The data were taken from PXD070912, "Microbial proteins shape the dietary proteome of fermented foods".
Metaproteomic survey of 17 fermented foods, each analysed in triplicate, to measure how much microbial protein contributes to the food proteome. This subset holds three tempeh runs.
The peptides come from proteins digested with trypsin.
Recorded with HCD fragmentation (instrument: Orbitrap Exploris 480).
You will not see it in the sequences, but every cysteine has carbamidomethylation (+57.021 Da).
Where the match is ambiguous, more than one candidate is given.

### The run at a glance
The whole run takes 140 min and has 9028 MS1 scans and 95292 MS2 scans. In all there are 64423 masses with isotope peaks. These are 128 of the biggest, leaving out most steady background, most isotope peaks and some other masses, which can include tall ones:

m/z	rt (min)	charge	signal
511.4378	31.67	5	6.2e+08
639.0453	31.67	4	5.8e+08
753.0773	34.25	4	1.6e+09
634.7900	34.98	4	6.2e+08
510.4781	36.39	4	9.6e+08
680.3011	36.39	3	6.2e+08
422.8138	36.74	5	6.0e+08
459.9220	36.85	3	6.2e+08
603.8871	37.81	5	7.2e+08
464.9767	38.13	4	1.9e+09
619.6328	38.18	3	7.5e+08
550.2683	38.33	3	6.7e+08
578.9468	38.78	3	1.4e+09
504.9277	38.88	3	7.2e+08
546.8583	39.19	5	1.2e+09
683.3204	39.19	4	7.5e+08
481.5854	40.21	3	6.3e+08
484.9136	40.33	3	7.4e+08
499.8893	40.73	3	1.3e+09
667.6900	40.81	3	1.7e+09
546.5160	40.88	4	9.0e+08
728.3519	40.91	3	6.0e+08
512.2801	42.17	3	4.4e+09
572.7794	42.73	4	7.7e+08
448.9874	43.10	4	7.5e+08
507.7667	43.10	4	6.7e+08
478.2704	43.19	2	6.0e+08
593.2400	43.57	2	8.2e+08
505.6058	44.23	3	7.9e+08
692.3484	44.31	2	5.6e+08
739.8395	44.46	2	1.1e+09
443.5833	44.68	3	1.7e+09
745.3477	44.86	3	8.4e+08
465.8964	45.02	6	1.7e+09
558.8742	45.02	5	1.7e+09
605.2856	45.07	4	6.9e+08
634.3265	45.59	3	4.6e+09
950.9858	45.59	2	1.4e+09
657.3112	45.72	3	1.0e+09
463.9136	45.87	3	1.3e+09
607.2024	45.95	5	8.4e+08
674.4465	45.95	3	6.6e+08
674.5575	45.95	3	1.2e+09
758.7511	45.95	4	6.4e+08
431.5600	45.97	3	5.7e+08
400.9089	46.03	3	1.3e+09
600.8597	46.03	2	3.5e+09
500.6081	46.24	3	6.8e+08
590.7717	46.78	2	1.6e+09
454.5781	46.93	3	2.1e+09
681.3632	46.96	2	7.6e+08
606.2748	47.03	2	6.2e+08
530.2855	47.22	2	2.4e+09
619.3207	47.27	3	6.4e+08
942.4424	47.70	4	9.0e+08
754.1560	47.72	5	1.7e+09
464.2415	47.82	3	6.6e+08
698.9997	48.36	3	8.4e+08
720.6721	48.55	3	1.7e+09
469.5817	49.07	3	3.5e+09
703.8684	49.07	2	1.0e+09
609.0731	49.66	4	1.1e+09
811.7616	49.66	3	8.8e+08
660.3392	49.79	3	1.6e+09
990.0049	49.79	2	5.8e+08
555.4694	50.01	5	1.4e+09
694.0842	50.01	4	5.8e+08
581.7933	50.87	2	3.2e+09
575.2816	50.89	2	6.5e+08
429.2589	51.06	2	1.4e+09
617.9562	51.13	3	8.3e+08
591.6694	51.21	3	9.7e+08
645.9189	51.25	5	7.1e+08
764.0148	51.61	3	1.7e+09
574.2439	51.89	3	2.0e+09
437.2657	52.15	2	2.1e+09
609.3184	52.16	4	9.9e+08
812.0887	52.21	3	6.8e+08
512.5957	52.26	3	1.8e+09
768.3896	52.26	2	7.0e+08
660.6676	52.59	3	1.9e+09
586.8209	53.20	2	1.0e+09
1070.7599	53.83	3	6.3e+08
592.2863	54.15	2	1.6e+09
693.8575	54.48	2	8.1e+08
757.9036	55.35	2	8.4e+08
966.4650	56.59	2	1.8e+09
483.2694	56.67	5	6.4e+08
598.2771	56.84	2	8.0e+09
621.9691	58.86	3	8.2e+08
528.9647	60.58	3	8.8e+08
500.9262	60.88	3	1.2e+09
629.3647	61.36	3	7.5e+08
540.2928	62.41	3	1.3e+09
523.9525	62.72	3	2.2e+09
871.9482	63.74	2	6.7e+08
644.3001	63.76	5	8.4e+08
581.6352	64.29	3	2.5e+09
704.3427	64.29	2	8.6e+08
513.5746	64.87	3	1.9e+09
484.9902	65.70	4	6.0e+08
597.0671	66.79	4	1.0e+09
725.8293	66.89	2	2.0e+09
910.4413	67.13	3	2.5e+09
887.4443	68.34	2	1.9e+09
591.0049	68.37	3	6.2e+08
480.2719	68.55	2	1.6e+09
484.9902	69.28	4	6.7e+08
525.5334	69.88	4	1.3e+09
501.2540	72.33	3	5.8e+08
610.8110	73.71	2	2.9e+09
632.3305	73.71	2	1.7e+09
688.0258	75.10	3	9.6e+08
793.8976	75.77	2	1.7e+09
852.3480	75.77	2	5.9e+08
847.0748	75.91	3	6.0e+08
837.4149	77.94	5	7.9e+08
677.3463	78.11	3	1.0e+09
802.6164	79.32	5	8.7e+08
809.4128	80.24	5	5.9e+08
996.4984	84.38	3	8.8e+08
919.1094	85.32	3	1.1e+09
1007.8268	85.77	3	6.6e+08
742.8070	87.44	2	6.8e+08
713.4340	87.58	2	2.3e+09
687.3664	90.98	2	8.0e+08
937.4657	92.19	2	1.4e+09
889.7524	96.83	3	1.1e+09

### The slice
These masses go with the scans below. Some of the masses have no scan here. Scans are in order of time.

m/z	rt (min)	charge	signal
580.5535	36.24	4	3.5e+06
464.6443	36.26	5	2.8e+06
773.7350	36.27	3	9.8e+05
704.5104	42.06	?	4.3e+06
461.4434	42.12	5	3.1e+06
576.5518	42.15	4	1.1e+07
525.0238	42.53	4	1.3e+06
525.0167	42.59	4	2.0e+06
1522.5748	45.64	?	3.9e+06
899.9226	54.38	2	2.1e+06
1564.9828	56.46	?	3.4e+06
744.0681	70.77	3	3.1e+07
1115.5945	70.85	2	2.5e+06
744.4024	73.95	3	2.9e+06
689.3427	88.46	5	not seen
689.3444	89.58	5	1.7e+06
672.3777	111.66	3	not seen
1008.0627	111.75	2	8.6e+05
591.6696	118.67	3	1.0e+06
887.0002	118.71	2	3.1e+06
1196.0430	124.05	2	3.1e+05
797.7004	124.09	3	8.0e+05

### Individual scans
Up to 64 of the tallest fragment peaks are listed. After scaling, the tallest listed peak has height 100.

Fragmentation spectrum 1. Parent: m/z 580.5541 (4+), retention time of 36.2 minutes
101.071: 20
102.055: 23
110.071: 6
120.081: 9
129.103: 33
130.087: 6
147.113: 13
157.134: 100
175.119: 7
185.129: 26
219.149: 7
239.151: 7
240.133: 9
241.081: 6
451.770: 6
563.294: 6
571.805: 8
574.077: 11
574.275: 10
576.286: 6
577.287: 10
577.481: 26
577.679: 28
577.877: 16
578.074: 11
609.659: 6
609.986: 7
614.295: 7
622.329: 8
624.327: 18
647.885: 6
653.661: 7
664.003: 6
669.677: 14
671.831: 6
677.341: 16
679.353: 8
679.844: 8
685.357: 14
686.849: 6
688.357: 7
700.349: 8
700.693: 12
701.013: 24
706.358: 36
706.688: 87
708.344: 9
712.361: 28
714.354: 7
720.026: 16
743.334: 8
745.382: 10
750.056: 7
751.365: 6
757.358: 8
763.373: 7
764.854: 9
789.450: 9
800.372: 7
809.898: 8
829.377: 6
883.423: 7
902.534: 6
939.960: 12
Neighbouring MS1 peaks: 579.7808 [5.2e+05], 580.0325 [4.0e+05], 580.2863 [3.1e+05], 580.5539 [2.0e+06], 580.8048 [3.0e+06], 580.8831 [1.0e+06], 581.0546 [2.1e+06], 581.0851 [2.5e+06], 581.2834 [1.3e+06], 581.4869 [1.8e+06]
Potential peptides:
#1 ALQKIM[Oxidation]ENQSEELEEKQKK	high, 99%
What each peak is:
* 101.071 = imm(Q)
* 102.055 = imm(E)
* 129.103 = y1-H2O
* 130.087 = y1-NH3
* 147.113 = y1
* 157.134 = a2
* 185.129 = b2
* 451.770 = y7^2
* 571.805 = y9-H2O^2
* 624.327 = y10^2
* 669.677 = y16^3
* 679.353 = y11-H2O^2
* 679.844 = y11-NH3^2
* 688.357 = y11^2
* 712.361 = y17^3
* 745.382 = y12^2
* 750.056 = y18^3
* 757.358 = b13-NH3^2
* 789.450 = y6
* 809.898 = y13^2
* 883.423 = y14^2
* 902.534 = y7
* 939.960 = y15^2

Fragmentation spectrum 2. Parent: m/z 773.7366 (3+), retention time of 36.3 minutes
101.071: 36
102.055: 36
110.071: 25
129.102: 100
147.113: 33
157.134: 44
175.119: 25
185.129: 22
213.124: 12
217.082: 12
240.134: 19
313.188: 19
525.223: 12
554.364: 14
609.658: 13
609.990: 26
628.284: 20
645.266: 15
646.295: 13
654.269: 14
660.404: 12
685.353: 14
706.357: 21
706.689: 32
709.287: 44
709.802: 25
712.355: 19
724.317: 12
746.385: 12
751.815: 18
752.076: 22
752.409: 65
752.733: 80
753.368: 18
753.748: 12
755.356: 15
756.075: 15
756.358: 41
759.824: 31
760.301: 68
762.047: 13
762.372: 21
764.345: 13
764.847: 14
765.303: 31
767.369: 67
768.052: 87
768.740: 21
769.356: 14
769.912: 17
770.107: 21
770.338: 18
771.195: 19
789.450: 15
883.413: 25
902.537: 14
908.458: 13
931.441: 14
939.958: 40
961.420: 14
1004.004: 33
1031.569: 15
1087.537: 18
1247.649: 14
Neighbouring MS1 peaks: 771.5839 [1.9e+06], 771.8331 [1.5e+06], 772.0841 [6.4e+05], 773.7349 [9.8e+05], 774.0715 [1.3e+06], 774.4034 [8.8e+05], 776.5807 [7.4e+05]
The same neutral mass as scan 1, at another charge and at about the same time. The peaks in common include that scan's b2, y1, y6, y7, y14^2, y15^2 and y17^3.
Potential peptides:
#1 ALQKIM[Oxidation]ENQSEELEEKQKK	high, 99%
What each peak is:
* 101.071 = imm(Q)
* 102.055 = imm(E)
* 129.102 = y1-H2O
* 147.113 = y1
* 157.134 = a2
* 185.129 = b2
* 313.188 = b3
* 554.364 = b5
* 660.404 = y5
* 712.355 = y17^3
* 768.052 = precursor-NH3^3
* 789.450 = y6
* 883.413 = y14^2
* 902.537 = y7
* 931.441 = y15-NH3^2
* 939.958 = y15^2
* 1004.004 = y16^2
* 1031.569 = y8
* 1247.649 = y10

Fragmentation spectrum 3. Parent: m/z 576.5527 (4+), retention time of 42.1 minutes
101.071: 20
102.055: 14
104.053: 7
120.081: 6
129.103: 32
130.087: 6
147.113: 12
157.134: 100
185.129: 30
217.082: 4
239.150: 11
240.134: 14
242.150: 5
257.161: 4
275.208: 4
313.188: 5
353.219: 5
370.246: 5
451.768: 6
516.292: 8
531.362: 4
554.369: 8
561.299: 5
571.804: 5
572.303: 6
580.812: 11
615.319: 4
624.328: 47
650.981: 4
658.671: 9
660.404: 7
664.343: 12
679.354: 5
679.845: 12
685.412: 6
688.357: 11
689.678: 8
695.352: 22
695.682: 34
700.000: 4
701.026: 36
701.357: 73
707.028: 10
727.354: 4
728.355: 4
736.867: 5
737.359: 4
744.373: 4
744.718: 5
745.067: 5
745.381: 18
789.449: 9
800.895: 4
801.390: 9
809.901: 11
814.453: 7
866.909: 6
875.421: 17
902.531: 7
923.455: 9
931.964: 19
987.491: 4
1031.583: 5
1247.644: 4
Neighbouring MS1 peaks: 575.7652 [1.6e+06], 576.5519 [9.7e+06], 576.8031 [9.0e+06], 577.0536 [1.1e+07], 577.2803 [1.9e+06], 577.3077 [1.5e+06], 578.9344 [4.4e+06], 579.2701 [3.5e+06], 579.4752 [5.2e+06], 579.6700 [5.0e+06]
Relative to scan 1, this peptide measures about 16.01 Da lighter. Shared peaks include scan 1's y1, y6, y7, y7^2, y10^2, y11^2, y12^2 and y13^2. Moved by the same mass, divided by the ion's charge: that scan's y14^2 to 875.421, y15^2 to 931.964, y16^3 to 664.343, y17^3 to 707.028, y18^3 to 744.718.
Potential peptides:
#1 ALQKIMENQSEELEEKQKK	high, 99%
What each peak is:
* 101.071 = imm(Q)
* 102.055 = imm(E)
* 104.053 = imm(M)
* 129.103 = y1-H2O
* 130.087 = y1-NH3
* 147.113 = y1
* 157.134 = a2
* 185.129 = b2
* 217.082 = internal SE
* 242.150 = internal LQ
* 257.161 = internal QK
* 275.208 = y2
* 313.188 = b3
* 370.246 = internal LQK
* 451.768 = y7^2
* 516.292 = y8^2
* 531.362 = y4
* 554.369 = b5
* 571.804 = y9-H2O^2
* 572.303 = y9-H2O^2 13C
* 580.812 = y9^2
* 615.319 = y10-H2O^2
* 624.328 = y10^2
* 660.404 = y5
* 664.343 = y16^3
* 679.354 = y11-H2O^2
* 679.845 = y11-NH3^2
* 685.412 = b6
* 688.357 = y11^2
* 707.028 = y17^3
* 736.867 = y12-NH3^2
* 744.718 = y18^3
* 745.381 = y12^2
* 789.449 = y6
* 800.895 = y13-H2O^2
* 801.390 = y13-NH3^2
* 809.901 = y13^2
* 814.453 = b7
* 866.909 = y14-NH3^2
* 875.421 = y14^2
* 902.531 = y7
* 923.455 = y15-NH3^2
* 931.964 = y15^2
* 987.491 = y16-NH3^2
* 1031.583 = y8
* 1247.644 = y10

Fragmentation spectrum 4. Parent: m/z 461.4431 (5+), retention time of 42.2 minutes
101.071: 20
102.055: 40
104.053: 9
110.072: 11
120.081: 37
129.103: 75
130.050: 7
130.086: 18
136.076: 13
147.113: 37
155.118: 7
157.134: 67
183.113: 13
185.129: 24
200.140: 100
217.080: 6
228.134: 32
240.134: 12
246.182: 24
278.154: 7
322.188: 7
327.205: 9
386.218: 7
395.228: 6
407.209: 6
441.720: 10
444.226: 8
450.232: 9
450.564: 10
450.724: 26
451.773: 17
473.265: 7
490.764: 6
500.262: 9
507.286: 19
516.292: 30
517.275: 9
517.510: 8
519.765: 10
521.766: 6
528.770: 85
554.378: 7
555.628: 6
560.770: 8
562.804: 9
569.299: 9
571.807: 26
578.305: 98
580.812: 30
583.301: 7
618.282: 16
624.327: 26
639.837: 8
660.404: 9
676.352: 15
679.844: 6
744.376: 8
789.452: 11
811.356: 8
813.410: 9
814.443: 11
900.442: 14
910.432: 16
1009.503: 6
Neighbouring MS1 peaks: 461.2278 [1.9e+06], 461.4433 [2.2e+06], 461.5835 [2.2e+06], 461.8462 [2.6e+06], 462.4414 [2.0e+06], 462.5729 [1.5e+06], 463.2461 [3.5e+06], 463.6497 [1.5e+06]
The same neutral mass as scan 3, in a different charge state and at about the same time. The peaks in common include that scan's b7, y1, y5, y6, y7^2, y8^2, y9^2 and y10^2.
Potential peptides:
#1 ALQKIMENQSEELEEKQKK	high, 99%
What each peak is:
* 101.071 = imm(Q)
* 102.055 = imm(E)
* 104.053 = imm(M)
* 129.103 = y1-H2O
* 130.086 = y1-NH3
* 147.113 = y1
* 157.134 = a2
* 185.129 = b2
* 386.218 = y6-H2O^2
* 395.228 = y6^2
* 451.773 = y7^2
* 507.286 = y8-H2O^2
* 516.292 = y8^2
* 571.807 = y9-H2O^2
* 580.812 = y9^2
* 624.327 = y10^2
* 660.404 = y5
* 679.844 = y11-NH3^2
* 789.452 = y6
* 814.443 = b7

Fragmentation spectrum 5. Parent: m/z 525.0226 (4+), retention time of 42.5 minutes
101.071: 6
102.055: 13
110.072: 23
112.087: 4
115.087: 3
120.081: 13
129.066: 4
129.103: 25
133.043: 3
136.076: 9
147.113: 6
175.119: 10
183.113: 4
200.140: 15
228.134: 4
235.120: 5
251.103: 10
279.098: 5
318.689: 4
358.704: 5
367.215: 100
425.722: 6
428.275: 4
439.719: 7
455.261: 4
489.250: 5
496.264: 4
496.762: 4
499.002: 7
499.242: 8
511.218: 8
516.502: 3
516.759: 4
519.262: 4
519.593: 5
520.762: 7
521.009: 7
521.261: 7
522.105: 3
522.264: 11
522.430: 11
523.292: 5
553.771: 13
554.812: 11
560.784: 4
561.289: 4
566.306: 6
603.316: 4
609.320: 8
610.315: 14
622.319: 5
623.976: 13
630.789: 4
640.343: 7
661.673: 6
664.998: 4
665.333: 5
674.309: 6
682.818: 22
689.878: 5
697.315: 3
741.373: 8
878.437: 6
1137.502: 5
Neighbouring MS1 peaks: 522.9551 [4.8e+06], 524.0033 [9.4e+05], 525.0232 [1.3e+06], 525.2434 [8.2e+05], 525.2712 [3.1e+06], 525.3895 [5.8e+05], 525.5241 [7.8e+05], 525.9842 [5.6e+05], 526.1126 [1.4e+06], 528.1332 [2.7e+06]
Potential peptides:
#1 NLERPMHLEEDPHAPRR	fairly high, 90%
What each peak is:
* 102.055 = imm(E)
* 110.072 = imm(H)
* 112.087 = imm(R-NH3)
* 175.119 = y1
* 200.140 = a2
* 228.134 = b2
* 235.120 = internal PH
* 318.689 = y5^2
* 358.704 = y6-NH3^2
* 367.215 = y6^2
* 428.275 = y3
* 439.719 = b7^2
* 489.250 = y8^2
* 496.264 = b8^2
* 496.762 = b8^2 13C
* 520.762 = precursor-NH3^4
* 521.009 = precursor-NH3^4 13C
* 521.261 = precursor-NH3^4 13C2
* 522.264 = internal RPMH
* 553.771 = y9^2
* 560.784 = b9^2
* 561.289 = b9^2 13C
* 610.315 = y10^2
* 623.976 = y15^3
* 661.673 = y16^3
* 674.309 = b11-NH3^2
* 682.818 = b11^2
* 741.373 = b6
* 878.437 = b7

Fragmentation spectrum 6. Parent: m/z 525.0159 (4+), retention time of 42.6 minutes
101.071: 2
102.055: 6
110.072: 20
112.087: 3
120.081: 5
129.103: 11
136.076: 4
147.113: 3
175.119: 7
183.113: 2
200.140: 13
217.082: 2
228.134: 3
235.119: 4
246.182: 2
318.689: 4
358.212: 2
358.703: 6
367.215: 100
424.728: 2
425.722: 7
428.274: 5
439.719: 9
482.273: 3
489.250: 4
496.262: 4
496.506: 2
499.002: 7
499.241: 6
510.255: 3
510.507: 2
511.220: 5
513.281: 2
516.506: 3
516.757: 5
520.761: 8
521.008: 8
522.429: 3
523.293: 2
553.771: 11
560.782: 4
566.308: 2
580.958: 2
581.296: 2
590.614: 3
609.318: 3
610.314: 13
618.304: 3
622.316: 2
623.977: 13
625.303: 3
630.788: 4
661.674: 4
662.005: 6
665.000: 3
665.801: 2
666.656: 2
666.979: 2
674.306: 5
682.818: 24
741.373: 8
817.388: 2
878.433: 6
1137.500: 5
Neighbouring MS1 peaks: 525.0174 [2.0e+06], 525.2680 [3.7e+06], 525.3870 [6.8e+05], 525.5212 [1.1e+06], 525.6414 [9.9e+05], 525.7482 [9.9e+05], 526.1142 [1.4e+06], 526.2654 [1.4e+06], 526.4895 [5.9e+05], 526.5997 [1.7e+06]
The same precursor as scan 5 and at about the same time. The peaks in common include scan 5's y3, y5^2, y6^2, y8^2, y9^2, y10^2, y15^3 and y16^3.
Potential peptides:
#1 NLERPMHLEEDPHAPRR	high, 99%
What each peak is:
* 102.055 = imm(E)
* 110.072 = imm(H)
* 112.087 = imm(R-NH3)
* 175.119 = y1
* 200.140 = a2
* 228.134 = b2
* 235.119 = internal PH
* 318.689 = y5^2
* 358.703 = y6-NH3^2
* 367.215 = y6^2
* 424.728 = y7^2
* 428.274 = y3
* 439.719 = b7^2
* 489.250 = y8^2
* 496.262 = b8^2
* 496.506 = y16^4
* 513.281 = b4
* 520.761 = precursor-NH3^4
* 521.008 = precursor-NH3^4 13C
* 553.771 = y9^2
* 560.782 = b9^2
* 580.958 = y14^3
* 581.296 = y14^3 13C
* 610.314 = y10^2
* 623.977 = y15^3
* 625.303 = b10^2
* 661.674 = y16^3
* 662.005 = y16^3 13C
* 674.306 = b11-NH3^2
* 682.818 = b11^2
* 741.373 = b6
* 878.433 = b7

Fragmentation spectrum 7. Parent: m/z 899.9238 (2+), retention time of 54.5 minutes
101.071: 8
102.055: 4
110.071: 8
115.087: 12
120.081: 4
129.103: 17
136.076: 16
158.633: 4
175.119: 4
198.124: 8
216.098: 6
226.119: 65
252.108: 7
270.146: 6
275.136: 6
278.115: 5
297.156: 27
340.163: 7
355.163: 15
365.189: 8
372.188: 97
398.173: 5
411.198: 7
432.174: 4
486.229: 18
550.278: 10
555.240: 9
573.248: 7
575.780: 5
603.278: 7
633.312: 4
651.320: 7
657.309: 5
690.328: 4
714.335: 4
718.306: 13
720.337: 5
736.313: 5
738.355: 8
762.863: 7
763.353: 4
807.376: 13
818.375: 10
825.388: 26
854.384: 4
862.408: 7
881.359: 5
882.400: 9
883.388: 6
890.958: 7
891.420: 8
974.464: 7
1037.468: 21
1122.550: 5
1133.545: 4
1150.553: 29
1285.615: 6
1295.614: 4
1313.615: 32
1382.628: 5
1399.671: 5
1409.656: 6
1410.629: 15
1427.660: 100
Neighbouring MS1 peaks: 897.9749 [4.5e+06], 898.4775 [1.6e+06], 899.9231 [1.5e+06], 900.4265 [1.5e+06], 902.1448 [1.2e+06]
Potential peptides:
#1 HNIGQTSSPDIYNPQAG	high, 99%
What each peak is:
* 101.071 = imm(Q)
* 110.071 = imm(H)
* 136.076 = imm(Y)
* 198.124 = internal PQ-CO
* 226.119 = internal PQ
* 252.108 = b2
* 275.136 = y3
* 278.115 = internal YN
* 297.156 = internal PQA
* 340.163 = internal NPQ
* 355.163 = y4-NH3
* 365.189 = b3
* 372.188 = y4
* 411.198 = internal NPQA
* 486.229 = y5
* 550.278 = b5
* 575.780 = b11^2
* 603.278 = internal PDIYN
* 633.312 = b6-H2O
* 651.320 = b6
* 657.309 = b12^2
* 714.335 = b13^2
* 720.337 = b7-H2O
* 738.355 = b7
* 762.863 = b14^2
* 807.376 = b8-H2O
* 818.375 = b15-NH3^2
* 825.388 = b8
* 862.408 = b16^2
* 891.420 = precursor-NH3^2
* 974.464 = y9
* 1037.468 = b10
* 1122.550 = a11
* 1150.553 = b11
* 1285.615 = a12
* 1295.614 = b12-H2O
* 1313.615 = b12
* 1399.671 = a13
* 1409.656 = b13-H2O
* 1410.629 = b13-NH3
* 1427.660 = b13

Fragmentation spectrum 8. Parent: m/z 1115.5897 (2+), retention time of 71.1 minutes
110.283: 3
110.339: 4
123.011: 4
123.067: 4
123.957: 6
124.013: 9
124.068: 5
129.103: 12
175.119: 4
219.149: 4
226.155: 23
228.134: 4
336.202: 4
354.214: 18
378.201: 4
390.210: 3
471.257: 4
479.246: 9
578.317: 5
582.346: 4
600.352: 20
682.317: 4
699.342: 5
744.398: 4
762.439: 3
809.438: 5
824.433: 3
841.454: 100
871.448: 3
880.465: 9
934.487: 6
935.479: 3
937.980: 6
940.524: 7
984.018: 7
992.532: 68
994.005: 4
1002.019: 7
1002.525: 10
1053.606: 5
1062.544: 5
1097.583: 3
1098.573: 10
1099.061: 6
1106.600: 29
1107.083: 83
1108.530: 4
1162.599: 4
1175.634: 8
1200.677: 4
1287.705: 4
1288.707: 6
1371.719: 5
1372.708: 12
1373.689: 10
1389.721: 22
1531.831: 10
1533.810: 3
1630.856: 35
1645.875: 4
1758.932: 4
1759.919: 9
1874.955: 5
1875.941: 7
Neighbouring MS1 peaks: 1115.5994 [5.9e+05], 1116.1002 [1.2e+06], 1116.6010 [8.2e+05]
Potential peptides:
#1 FVPKQPNMILQGDAIVTSSGK	fairly high, 90%
What each peak is:
* 129.103 = y1-H2O
* 219.149 = a2
* 226.155 = internal PK
* 354.214 = internal PKQ
* 378.201 = y4
* 479.246 = y5
* 578.317 = y6
* 582.346 = b5-H2O
* 600.352 = b5
* 762.439 = y8
* 871.448 = y17-NH3^2
* 934.487 = y10
* 935.479 = y18-NH3^2
* 984.018 = y19-NH3^2
* 992.532 = y19^2
* 1062.544 = y11
* 1106.600 = precursor-H2O^2
* 1107.083 = precursor-NH3^2
* 1175.634 = y12
* 1288.707 = y13
* 1533.810 = y15
* 1630.856 = y16
* 1758.932 = y17
Probably mixed in: QVKNNNPFSFLVPPKESQR (2+, m/z 1115.09): y1 175.119, b2 228.134, y3 390.210, y6 744.398, y7 841.454, y8 940.524, y9 1053.606, y10 1200.677, y11 1287.705, y13 1531.831, y14 1645.875, y15 1759.919

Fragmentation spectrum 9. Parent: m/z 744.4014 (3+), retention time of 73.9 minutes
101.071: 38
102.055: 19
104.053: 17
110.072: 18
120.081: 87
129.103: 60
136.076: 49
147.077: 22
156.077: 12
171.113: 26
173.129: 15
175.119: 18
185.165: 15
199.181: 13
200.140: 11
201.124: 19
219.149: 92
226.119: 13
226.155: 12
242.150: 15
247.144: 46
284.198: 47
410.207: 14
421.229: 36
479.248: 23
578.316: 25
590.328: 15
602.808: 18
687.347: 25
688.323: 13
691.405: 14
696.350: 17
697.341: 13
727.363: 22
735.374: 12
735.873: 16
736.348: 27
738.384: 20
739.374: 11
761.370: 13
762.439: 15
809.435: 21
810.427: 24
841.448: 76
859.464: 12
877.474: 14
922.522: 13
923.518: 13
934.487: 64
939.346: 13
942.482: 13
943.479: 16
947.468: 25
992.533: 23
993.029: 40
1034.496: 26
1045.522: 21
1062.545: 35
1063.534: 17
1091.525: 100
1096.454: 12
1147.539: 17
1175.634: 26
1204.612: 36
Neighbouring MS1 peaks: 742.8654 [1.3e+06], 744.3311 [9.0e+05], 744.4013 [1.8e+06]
Potential peptides:
#1 FVPKQPN[Deamidated]MILQGDAIVTSSGK	low, 40%
#2 FVPKQPNMILQGDAIVTSSGK isolated at M+1	low, 40%
#3 FVPKQ[Deamidated]PNMILQGDAIVTSSGK	very low, 15%
What each peak is, assuming the first:
* 101.071 = imm(Q)
* 104.053 = imm(M)
* 120.081 = imm(F)
* 129.103 = y1-H2O
* 219.149 = a2
* 247.144 = b2
* 284.198 = internal AIV
* 479.248 = y5
* 578.316 = y6
* 691.405 = y7
* 697.341 = internal PKQPN[Deamidated]M
* 735.374 = b13^2
* 735.873 = b13^2 13C
* 738.384 = precursor-H2O^3
* 762.439 = y8
* 859.464 = y9-H2O
* 877.474 = y9
* 934.487 = y10
* 943.479 = b8
* 993.029 = y19^2
* 1045.522 = y11-NH3
* 1062.545 = y11
* 1175.634 = y12

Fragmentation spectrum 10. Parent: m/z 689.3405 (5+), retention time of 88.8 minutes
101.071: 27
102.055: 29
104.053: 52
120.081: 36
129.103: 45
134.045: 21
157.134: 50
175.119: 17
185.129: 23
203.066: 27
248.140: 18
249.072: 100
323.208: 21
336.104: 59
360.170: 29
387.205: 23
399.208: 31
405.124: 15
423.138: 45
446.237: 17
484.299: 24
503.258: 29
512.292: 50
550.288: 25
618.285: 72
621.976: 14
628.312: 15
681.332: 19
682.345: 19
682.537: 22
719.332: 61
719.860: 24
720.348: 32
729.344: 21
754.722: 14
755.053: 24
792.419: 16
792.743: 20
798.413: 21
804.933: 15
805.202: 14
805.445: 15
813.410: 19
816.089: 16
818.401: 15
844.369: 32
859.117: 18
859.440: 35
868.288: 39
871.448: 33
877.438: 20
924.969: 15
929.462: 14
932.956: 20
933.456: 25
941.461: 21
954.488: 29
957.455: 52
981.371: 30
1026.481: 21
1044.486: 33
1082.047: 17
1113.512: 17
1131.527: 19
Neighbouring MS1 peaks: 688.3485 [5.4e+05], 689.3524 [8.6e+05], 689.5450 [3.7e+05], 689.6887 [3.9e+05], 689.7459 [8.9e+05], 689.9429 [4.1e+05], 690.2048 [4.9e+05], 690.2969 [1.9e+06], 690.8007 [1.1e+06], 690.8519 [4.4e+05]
Potential peptides:
#1 QFGVTDFVNPKDHNKPVQEVIAEMTN[Deamidated]GGVDR	low, 60%
What each peak is:
* 101.071 = a1
* 102.055 = imm(E)
* 104.053 = imm(M)
* 120.081 = imm(F)
* 175.119 = y1
* 248.140 = a2
* 360.170 = y7^2
* 446.237 = y4
* 503.258 = y5
* 618.285 = y6
* 719.332 = y7
* 798.413 = b21^3

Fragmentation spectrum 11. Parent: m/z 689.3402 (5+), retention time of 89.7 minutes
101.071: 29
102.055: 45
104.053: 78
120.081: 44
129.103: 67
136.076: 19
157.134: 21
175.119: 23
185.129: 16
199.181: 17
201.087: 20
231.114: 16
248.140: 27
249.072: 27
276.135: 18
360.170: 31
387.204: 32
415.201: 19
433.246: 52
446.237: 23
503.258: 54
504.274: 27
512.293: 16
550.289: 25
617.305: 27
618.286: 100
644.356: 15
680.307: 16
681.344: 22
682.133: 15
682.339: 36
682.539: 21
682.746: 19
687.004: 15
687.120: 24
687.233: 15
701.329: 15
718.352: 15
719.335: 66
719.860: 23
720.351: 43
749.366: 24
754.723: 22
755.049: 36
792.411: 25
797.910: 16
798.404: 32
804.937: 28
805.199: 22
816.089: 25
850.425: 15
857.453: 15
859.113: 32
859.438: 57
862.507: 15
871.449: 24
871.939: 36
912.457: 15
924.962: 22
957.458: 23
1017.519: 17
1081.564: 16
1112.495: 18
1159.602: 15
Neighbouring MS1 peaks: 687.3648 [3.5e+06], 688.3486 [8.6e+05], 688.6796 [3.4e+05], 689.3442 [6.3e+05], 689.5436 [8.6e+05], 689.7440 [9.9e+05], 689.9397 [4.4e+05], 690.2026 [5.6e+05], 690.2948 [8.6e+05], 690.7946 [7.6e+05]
Potential peptides:
#1 QFGVTDFVNPKDHNKPVQEVIAEMTN[Deamidated]GGVDR	medium, 80%
What each peak is:
* 101.071 = a1
* 102.055 = imm(E)
* 104.053 = imm(M)
* 120.081 = imm(F)
* 175.119 = y1
* 248.140 = a2
* 276.135 = b2
* 360.170 = y7^2
* 415.201 = b4-NH3
* 446.237 = y4
* 503.258 = y5
* 618.286 = y6
* 701.329 = y7-H2O
* 719.335 = y7
* 850.425 = y23^3
* 1017.519 = b18-H2O^2

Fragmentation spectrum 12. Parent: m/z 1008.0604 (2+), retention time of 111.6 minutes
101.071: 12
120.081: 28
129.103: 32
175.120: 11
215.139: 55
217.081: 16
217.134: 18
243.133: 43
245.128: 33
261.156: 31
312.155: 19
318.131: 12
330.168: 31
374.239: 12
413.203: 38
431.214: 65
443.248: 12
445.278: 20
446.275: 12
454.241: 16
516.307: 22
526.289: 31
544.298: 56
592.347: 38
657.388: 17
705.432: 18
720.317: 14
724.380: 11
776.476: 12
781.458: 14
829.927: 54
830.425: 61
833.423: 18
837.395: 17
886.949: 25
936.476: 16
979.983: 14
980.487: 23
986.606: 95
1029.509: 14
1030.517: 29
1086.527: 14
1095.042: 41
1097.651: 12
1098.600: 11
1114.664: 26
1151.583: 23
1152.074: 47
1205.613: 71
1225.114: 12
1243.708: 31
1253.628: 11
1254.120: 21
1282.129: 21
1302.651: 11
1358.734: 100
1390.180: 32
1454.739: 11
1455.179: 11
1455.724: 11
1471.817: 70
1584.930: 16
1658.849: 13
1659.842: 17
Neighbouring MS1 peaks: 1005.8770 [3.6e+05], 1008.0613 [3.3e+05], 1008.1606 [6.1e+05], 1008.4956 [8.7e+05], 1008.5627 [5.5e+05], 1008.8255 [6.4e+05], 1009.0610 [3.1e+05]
Potential peptides:
#1 ITDTLIDEQPLAIFAINK	high, 99%
What each peak is:
* 101.071 = imm(Q)
* 120.081 = imm(F)
* 129.103 = y1-H2O
* 215.139 = b2
* 217.081 = internal TD
* 261.156 = y2
* 312.155 = b3-H2O
* 318.131 = internal TDT
* 330.168 = b3
* 374.239 = y3
* 413.203 = b4-H2O
* 431.214 = b4
* 443.248 = internal DTLI
* 445.278 = y4
* 516.307 = a5
* 526.289 = b5-H2O
* 544.298 = b5
* 592.347 = y5
* 657.388 = b6
* 705.432 = y6
* 776.476 = y7
* 986.606 = y9
* 1029.509 = b9
* 1114.664 = y10
* 1243.708 = y11
* 1358.734 = y12
* 1471.817 = y13
Probably mixed in: IESEGGFIETWNPNNKPFQCAGVALSR (3+, m/z 1007.82): y1 175.120, b2 243.133, y4 446.275, b7 720.317, y11 1205.613, y15 1658.849

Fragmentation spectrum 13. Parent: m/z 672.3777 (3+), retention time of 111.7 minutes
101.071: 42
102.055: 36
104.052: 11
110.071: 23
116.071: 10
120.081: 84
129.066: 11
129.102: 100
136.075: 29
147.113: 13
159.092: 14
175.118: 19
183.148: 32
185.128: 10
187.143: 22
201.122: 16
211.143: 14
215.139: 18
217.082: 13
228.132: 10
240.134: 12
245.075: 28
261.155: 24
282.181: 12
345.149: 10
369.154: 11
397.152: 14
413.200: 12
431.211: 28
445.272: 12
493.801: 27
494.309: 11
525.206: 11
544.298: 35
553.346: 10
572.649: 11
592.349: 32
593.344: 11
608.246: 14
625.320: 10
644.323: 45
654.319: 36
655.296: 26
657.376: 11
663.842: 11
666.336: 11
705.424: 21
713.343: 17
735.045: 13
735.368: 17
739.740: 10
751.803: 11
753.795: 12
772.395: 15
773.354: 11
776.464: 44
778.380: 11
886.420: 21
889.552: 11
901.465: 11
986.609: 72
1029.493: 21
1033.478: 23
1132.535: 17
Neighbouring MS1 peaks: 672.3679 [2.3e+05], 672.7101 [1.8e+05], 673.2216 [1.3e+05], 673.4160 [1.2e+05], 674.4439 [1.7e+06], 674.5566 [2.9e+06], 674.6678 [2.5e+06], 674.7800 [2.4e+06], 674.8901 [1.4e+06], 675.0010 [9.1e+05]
Same neutral mass as scan 12, in a different charge state and at about the same time. The peaks in common include that scan's b6, b9, y2, y4, y5, y6, y7 and y9.
Potential peptides:
#1 ITDTLIDEQPLAIFAINK	high, 99%
What each peak is:
* 101.071 = imm(Q)
* 102.055 = imm(E)
* 120.081 = imm(F)
* 129.102 = y1-H2O
* 147.113 = y1
* 187.143 = a2
* 215.139 = b2
* 261.155 = y2
* 282.181 = internal PLA
* 413.200 = b4-H2O
* 431.211 = b4
* 445.272 = y4
* 493.801 = y9^2
* 544.298 = b5
* 592.349 = y5
* 657.376 = b6
* 705.424 = y6
* 772.395 = b7
* 776.464 = y7
* 889.552 = y8
* 901.465 = b8
* 986.609 = y9
* 1029.493 = b9

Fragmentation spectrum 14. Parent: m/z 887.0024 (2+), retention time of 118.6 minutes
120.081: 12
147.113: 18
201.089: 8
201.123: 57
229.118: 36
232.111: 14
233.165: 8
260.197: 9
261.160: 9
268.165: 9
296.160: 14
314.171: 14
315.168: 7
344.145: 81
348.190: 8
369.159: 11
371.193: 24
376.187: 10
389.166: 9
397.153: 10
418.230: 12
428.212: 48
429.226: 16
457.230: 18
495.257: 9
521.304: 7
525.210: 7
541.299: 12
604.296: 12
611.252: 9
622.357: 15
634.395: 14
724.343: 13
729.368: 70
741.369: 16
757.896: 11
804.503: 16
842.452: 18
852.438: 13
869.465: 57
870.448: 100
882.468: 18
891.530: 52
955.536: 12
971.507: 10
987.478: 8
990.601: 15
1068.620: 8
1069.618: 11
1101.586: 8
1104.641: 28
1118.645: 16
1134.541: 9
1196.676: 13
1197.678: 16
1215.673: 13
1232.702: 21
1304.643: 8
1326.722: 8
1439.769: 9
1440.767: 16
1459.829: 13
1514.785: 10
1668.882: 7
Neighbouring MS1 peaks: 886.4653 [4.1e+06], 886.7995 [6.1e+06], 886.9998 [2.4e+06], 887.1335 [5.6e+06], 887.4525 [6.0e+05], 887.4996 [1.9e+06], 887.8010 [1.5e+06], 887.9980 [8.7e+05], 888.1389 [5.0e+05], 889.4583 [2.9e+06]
Potential peptides:
#1 [Acetyl]-ASLGGLQNVSGINFLIK	high, 99%
What each peak is:
* 120.081 = imm(F)
* 147.113 = y1
* 201.089 = b2
* 260.197 = y2
* 296.160 = b3-H2O
* 314.171 = b3
* 315.168 = internal SLGG
* 371.193 = b4
* 428.212 = b5
* 541.299 = b6
* 634.395 = y5
* 804.503 = y7
* 882.468 = b9
* 891.530 = y8
* 990.601 = y9
* 1104.641 = y10
* 1215.673 = y11-NH3
* 1232.702 = y11
* 1459.829 = y14
Probably mixed in: DLDIFLSSVDINEGALLLPHFNSK (3+, m/z 886.47): b2 229.118, b3 344.145, y3 348.190, b4 457.230, y4 495.257, b5 604.296, y6 729.368, y7 842.452, y8 955.536, y9 1068.620, y11 1196.676, y13 1439.769

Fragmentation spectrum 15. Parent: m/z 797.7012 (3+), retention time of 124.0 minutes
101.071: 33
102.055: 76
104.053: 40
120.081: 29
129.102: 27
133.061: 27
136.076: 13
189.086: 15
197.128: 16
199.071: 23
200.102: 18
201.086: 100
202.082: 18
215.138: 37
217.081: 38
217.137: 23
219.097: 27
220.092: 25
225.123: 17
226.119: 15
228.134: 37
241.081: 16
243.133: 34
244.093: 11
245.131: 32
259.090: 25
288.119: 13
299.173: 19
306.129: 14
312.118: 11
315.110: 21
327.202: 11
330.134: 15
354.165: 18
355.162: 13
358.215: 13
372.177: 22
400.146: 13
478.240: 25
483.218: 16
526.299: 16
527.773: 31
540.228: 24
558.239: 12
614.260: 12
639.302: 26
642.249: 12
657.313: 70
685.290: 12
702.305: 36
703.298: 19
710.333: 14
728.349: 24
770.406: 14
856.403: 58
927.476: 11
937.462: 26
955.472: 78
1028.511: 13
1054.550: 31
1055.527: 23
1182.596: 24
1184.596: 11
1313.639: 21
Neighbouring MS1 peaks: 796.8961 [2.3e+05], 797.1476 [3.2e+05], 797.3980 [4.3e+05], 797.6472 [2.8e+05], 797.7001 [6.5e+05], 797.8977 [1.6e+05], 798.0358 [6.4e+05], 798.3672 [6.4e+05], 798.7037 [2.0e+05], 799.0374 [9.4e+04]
Potential peptides:
#1 EIEEGVAQVVQMLEEAENSSEA	high, 99%
What each peak is:
* 101.071 = imm(Q)
* 102.055 = a1
* 104.053 = imm(M)
* 189.086 = internal SE-CO
* 199.071 = internal SE-H2O
* 200.102 = internal AQ
* 201.086 = y2-H2O
* 202.082 = internal NS
* 215.138 = a2
* 217.081 = internal SE
* 217.137 = internal ML-CO
* 219.097 = y2
* 225.123 = b2-H2O
* 228.134 = internal QV
* 241.081 = internal EE-H2O
* 243.133 = b2
* 244.093 = internal EN
* 245.131 = internal ML
* 259.090 = internal EE
* 288.119 = y3-H2O
* 299.173 = internal VAQ
* 306.129 = y3
* 327.202 = internal QVV
* 354.165 = b3-H2O
* 372.177 = b3
* 540.228 = b5-H2O
* 558.239 = b5
* 639.302 = b6-H2O
* 657.313 = b6
* 710.333 = b7-H2O
* 728.349 = b7
* 856.403 = b8
* 927.476 = a9
* 937.462 = b9-H2O
* 955.472 = b9
* 1182.596 = b11
* 1313.639 = b12

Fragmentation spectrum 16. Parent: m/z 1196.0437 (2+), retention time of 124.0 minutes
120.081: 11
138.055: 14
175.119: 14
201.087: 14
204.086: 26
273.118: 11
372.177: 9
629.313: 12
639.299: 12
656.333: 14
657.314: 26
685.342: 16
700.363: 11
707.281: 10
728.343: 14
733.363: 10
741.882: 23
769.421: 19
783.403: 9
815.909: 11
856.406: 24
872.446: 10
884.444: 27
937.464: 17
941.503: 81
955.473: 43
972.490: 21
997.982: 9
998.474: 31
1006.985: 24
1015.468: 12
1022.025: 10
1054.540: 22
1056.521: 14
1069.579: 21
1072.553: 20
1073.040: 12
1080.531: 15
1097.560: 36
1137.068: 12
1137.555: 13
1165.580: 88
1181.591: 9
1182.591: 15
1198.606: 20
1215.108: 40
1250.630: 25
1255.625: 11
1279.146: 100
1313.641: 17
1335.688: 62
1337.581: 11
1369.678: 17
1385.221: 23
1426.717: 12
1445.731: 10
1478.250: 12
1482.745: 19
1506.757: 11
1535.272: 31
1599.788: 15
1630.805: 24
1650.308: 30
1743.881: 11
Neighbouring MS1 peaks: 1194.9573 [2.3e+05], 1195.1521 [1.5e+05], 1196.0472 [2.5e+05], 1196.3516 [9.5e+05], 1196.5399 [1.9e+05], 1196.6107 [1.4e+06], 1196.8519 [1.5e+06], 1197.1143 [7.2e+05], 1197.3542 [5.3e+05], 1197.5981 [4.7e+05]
Same neutral mass as scan 15, in a different charge state and at about the same time. The peaks in common include that scan's b3, b6, b7, b8, b9, b11 and b12.
Potential peptides:
#1 EIEEGVAQVVQMLEEAENSSEA	fairly high, 90%
What each peak is:
* 201.087 = y2-H2O
* 372.177 = b3
* 629.313 = a6
* 639.299 = b6-H2O
* 657.314 = b6
* 707.281 = y7
* 728.343 = b7
* 856.406 = b8
* 937.464 = b9-H2O
* 955.473 = b9
* 1054.540 = b10
* 1165.580 = b11-NH3
* 1182.591 = b11
* 1313.641 = b12
* 1426.717 = b13

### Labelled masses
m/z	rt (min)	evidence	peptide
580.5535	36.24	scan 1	ALQKIM[Oxidation]ENQSEELEEKQKK
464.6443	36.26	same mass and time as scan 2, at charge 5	ALQKIM[Oxidation]ENQSEELEEKQKK
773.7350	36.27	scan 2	ALQKIM[Oxidation]ENQSEELEEKQKK
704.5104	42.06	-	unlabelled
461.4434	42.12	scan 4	ALQKIMENQSEELEEKQKK
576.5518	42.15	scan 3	ALQKIMENQSEELEEKQKK
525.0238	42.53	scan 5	NLERPMHLEEDPHAPRR
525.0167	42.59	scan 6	NLERPMHLEEDPHAPRR
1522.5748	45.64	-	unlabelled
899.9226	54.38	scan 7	HNIGQTSSPDIYNPQAG
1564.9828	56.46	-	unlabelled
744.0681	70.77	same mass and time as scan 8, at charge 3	FVPKQPNMILQGDAIVTSSGK
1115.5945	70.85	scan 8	FVPKQPNMILQGDAIVTSSGK
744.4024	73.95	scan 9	FVPKQPN[Deamidated]MILQGDAIVTSSGK (modification uncertain)
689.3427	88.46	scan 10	QFGVTDFVNPKDHNKPVQEVIAEMTN[Deamidated]GGVDR (uncertain)
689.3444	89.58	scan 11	QFGVTDFVNPKDHNKPVQEVIAEMTN[Deamidated]GGVDR (uncertain)
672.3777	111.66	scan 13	ITDTLIDEQPLAIFAINK
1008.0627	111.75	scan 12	ITDTLIDEQPLAIFAINK
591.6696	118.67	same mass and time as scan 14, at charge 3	[Acetyl]-ASLGGLQNVSGINFLIK
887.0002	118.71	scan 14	[Acetyl]-ASLGGLQNVSGINFLIK
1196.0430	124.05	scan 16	EIEEGVAQVVQMLEEAENSSEA
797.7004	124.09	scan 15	EIEEGVAQVVQMLEEAENSSEA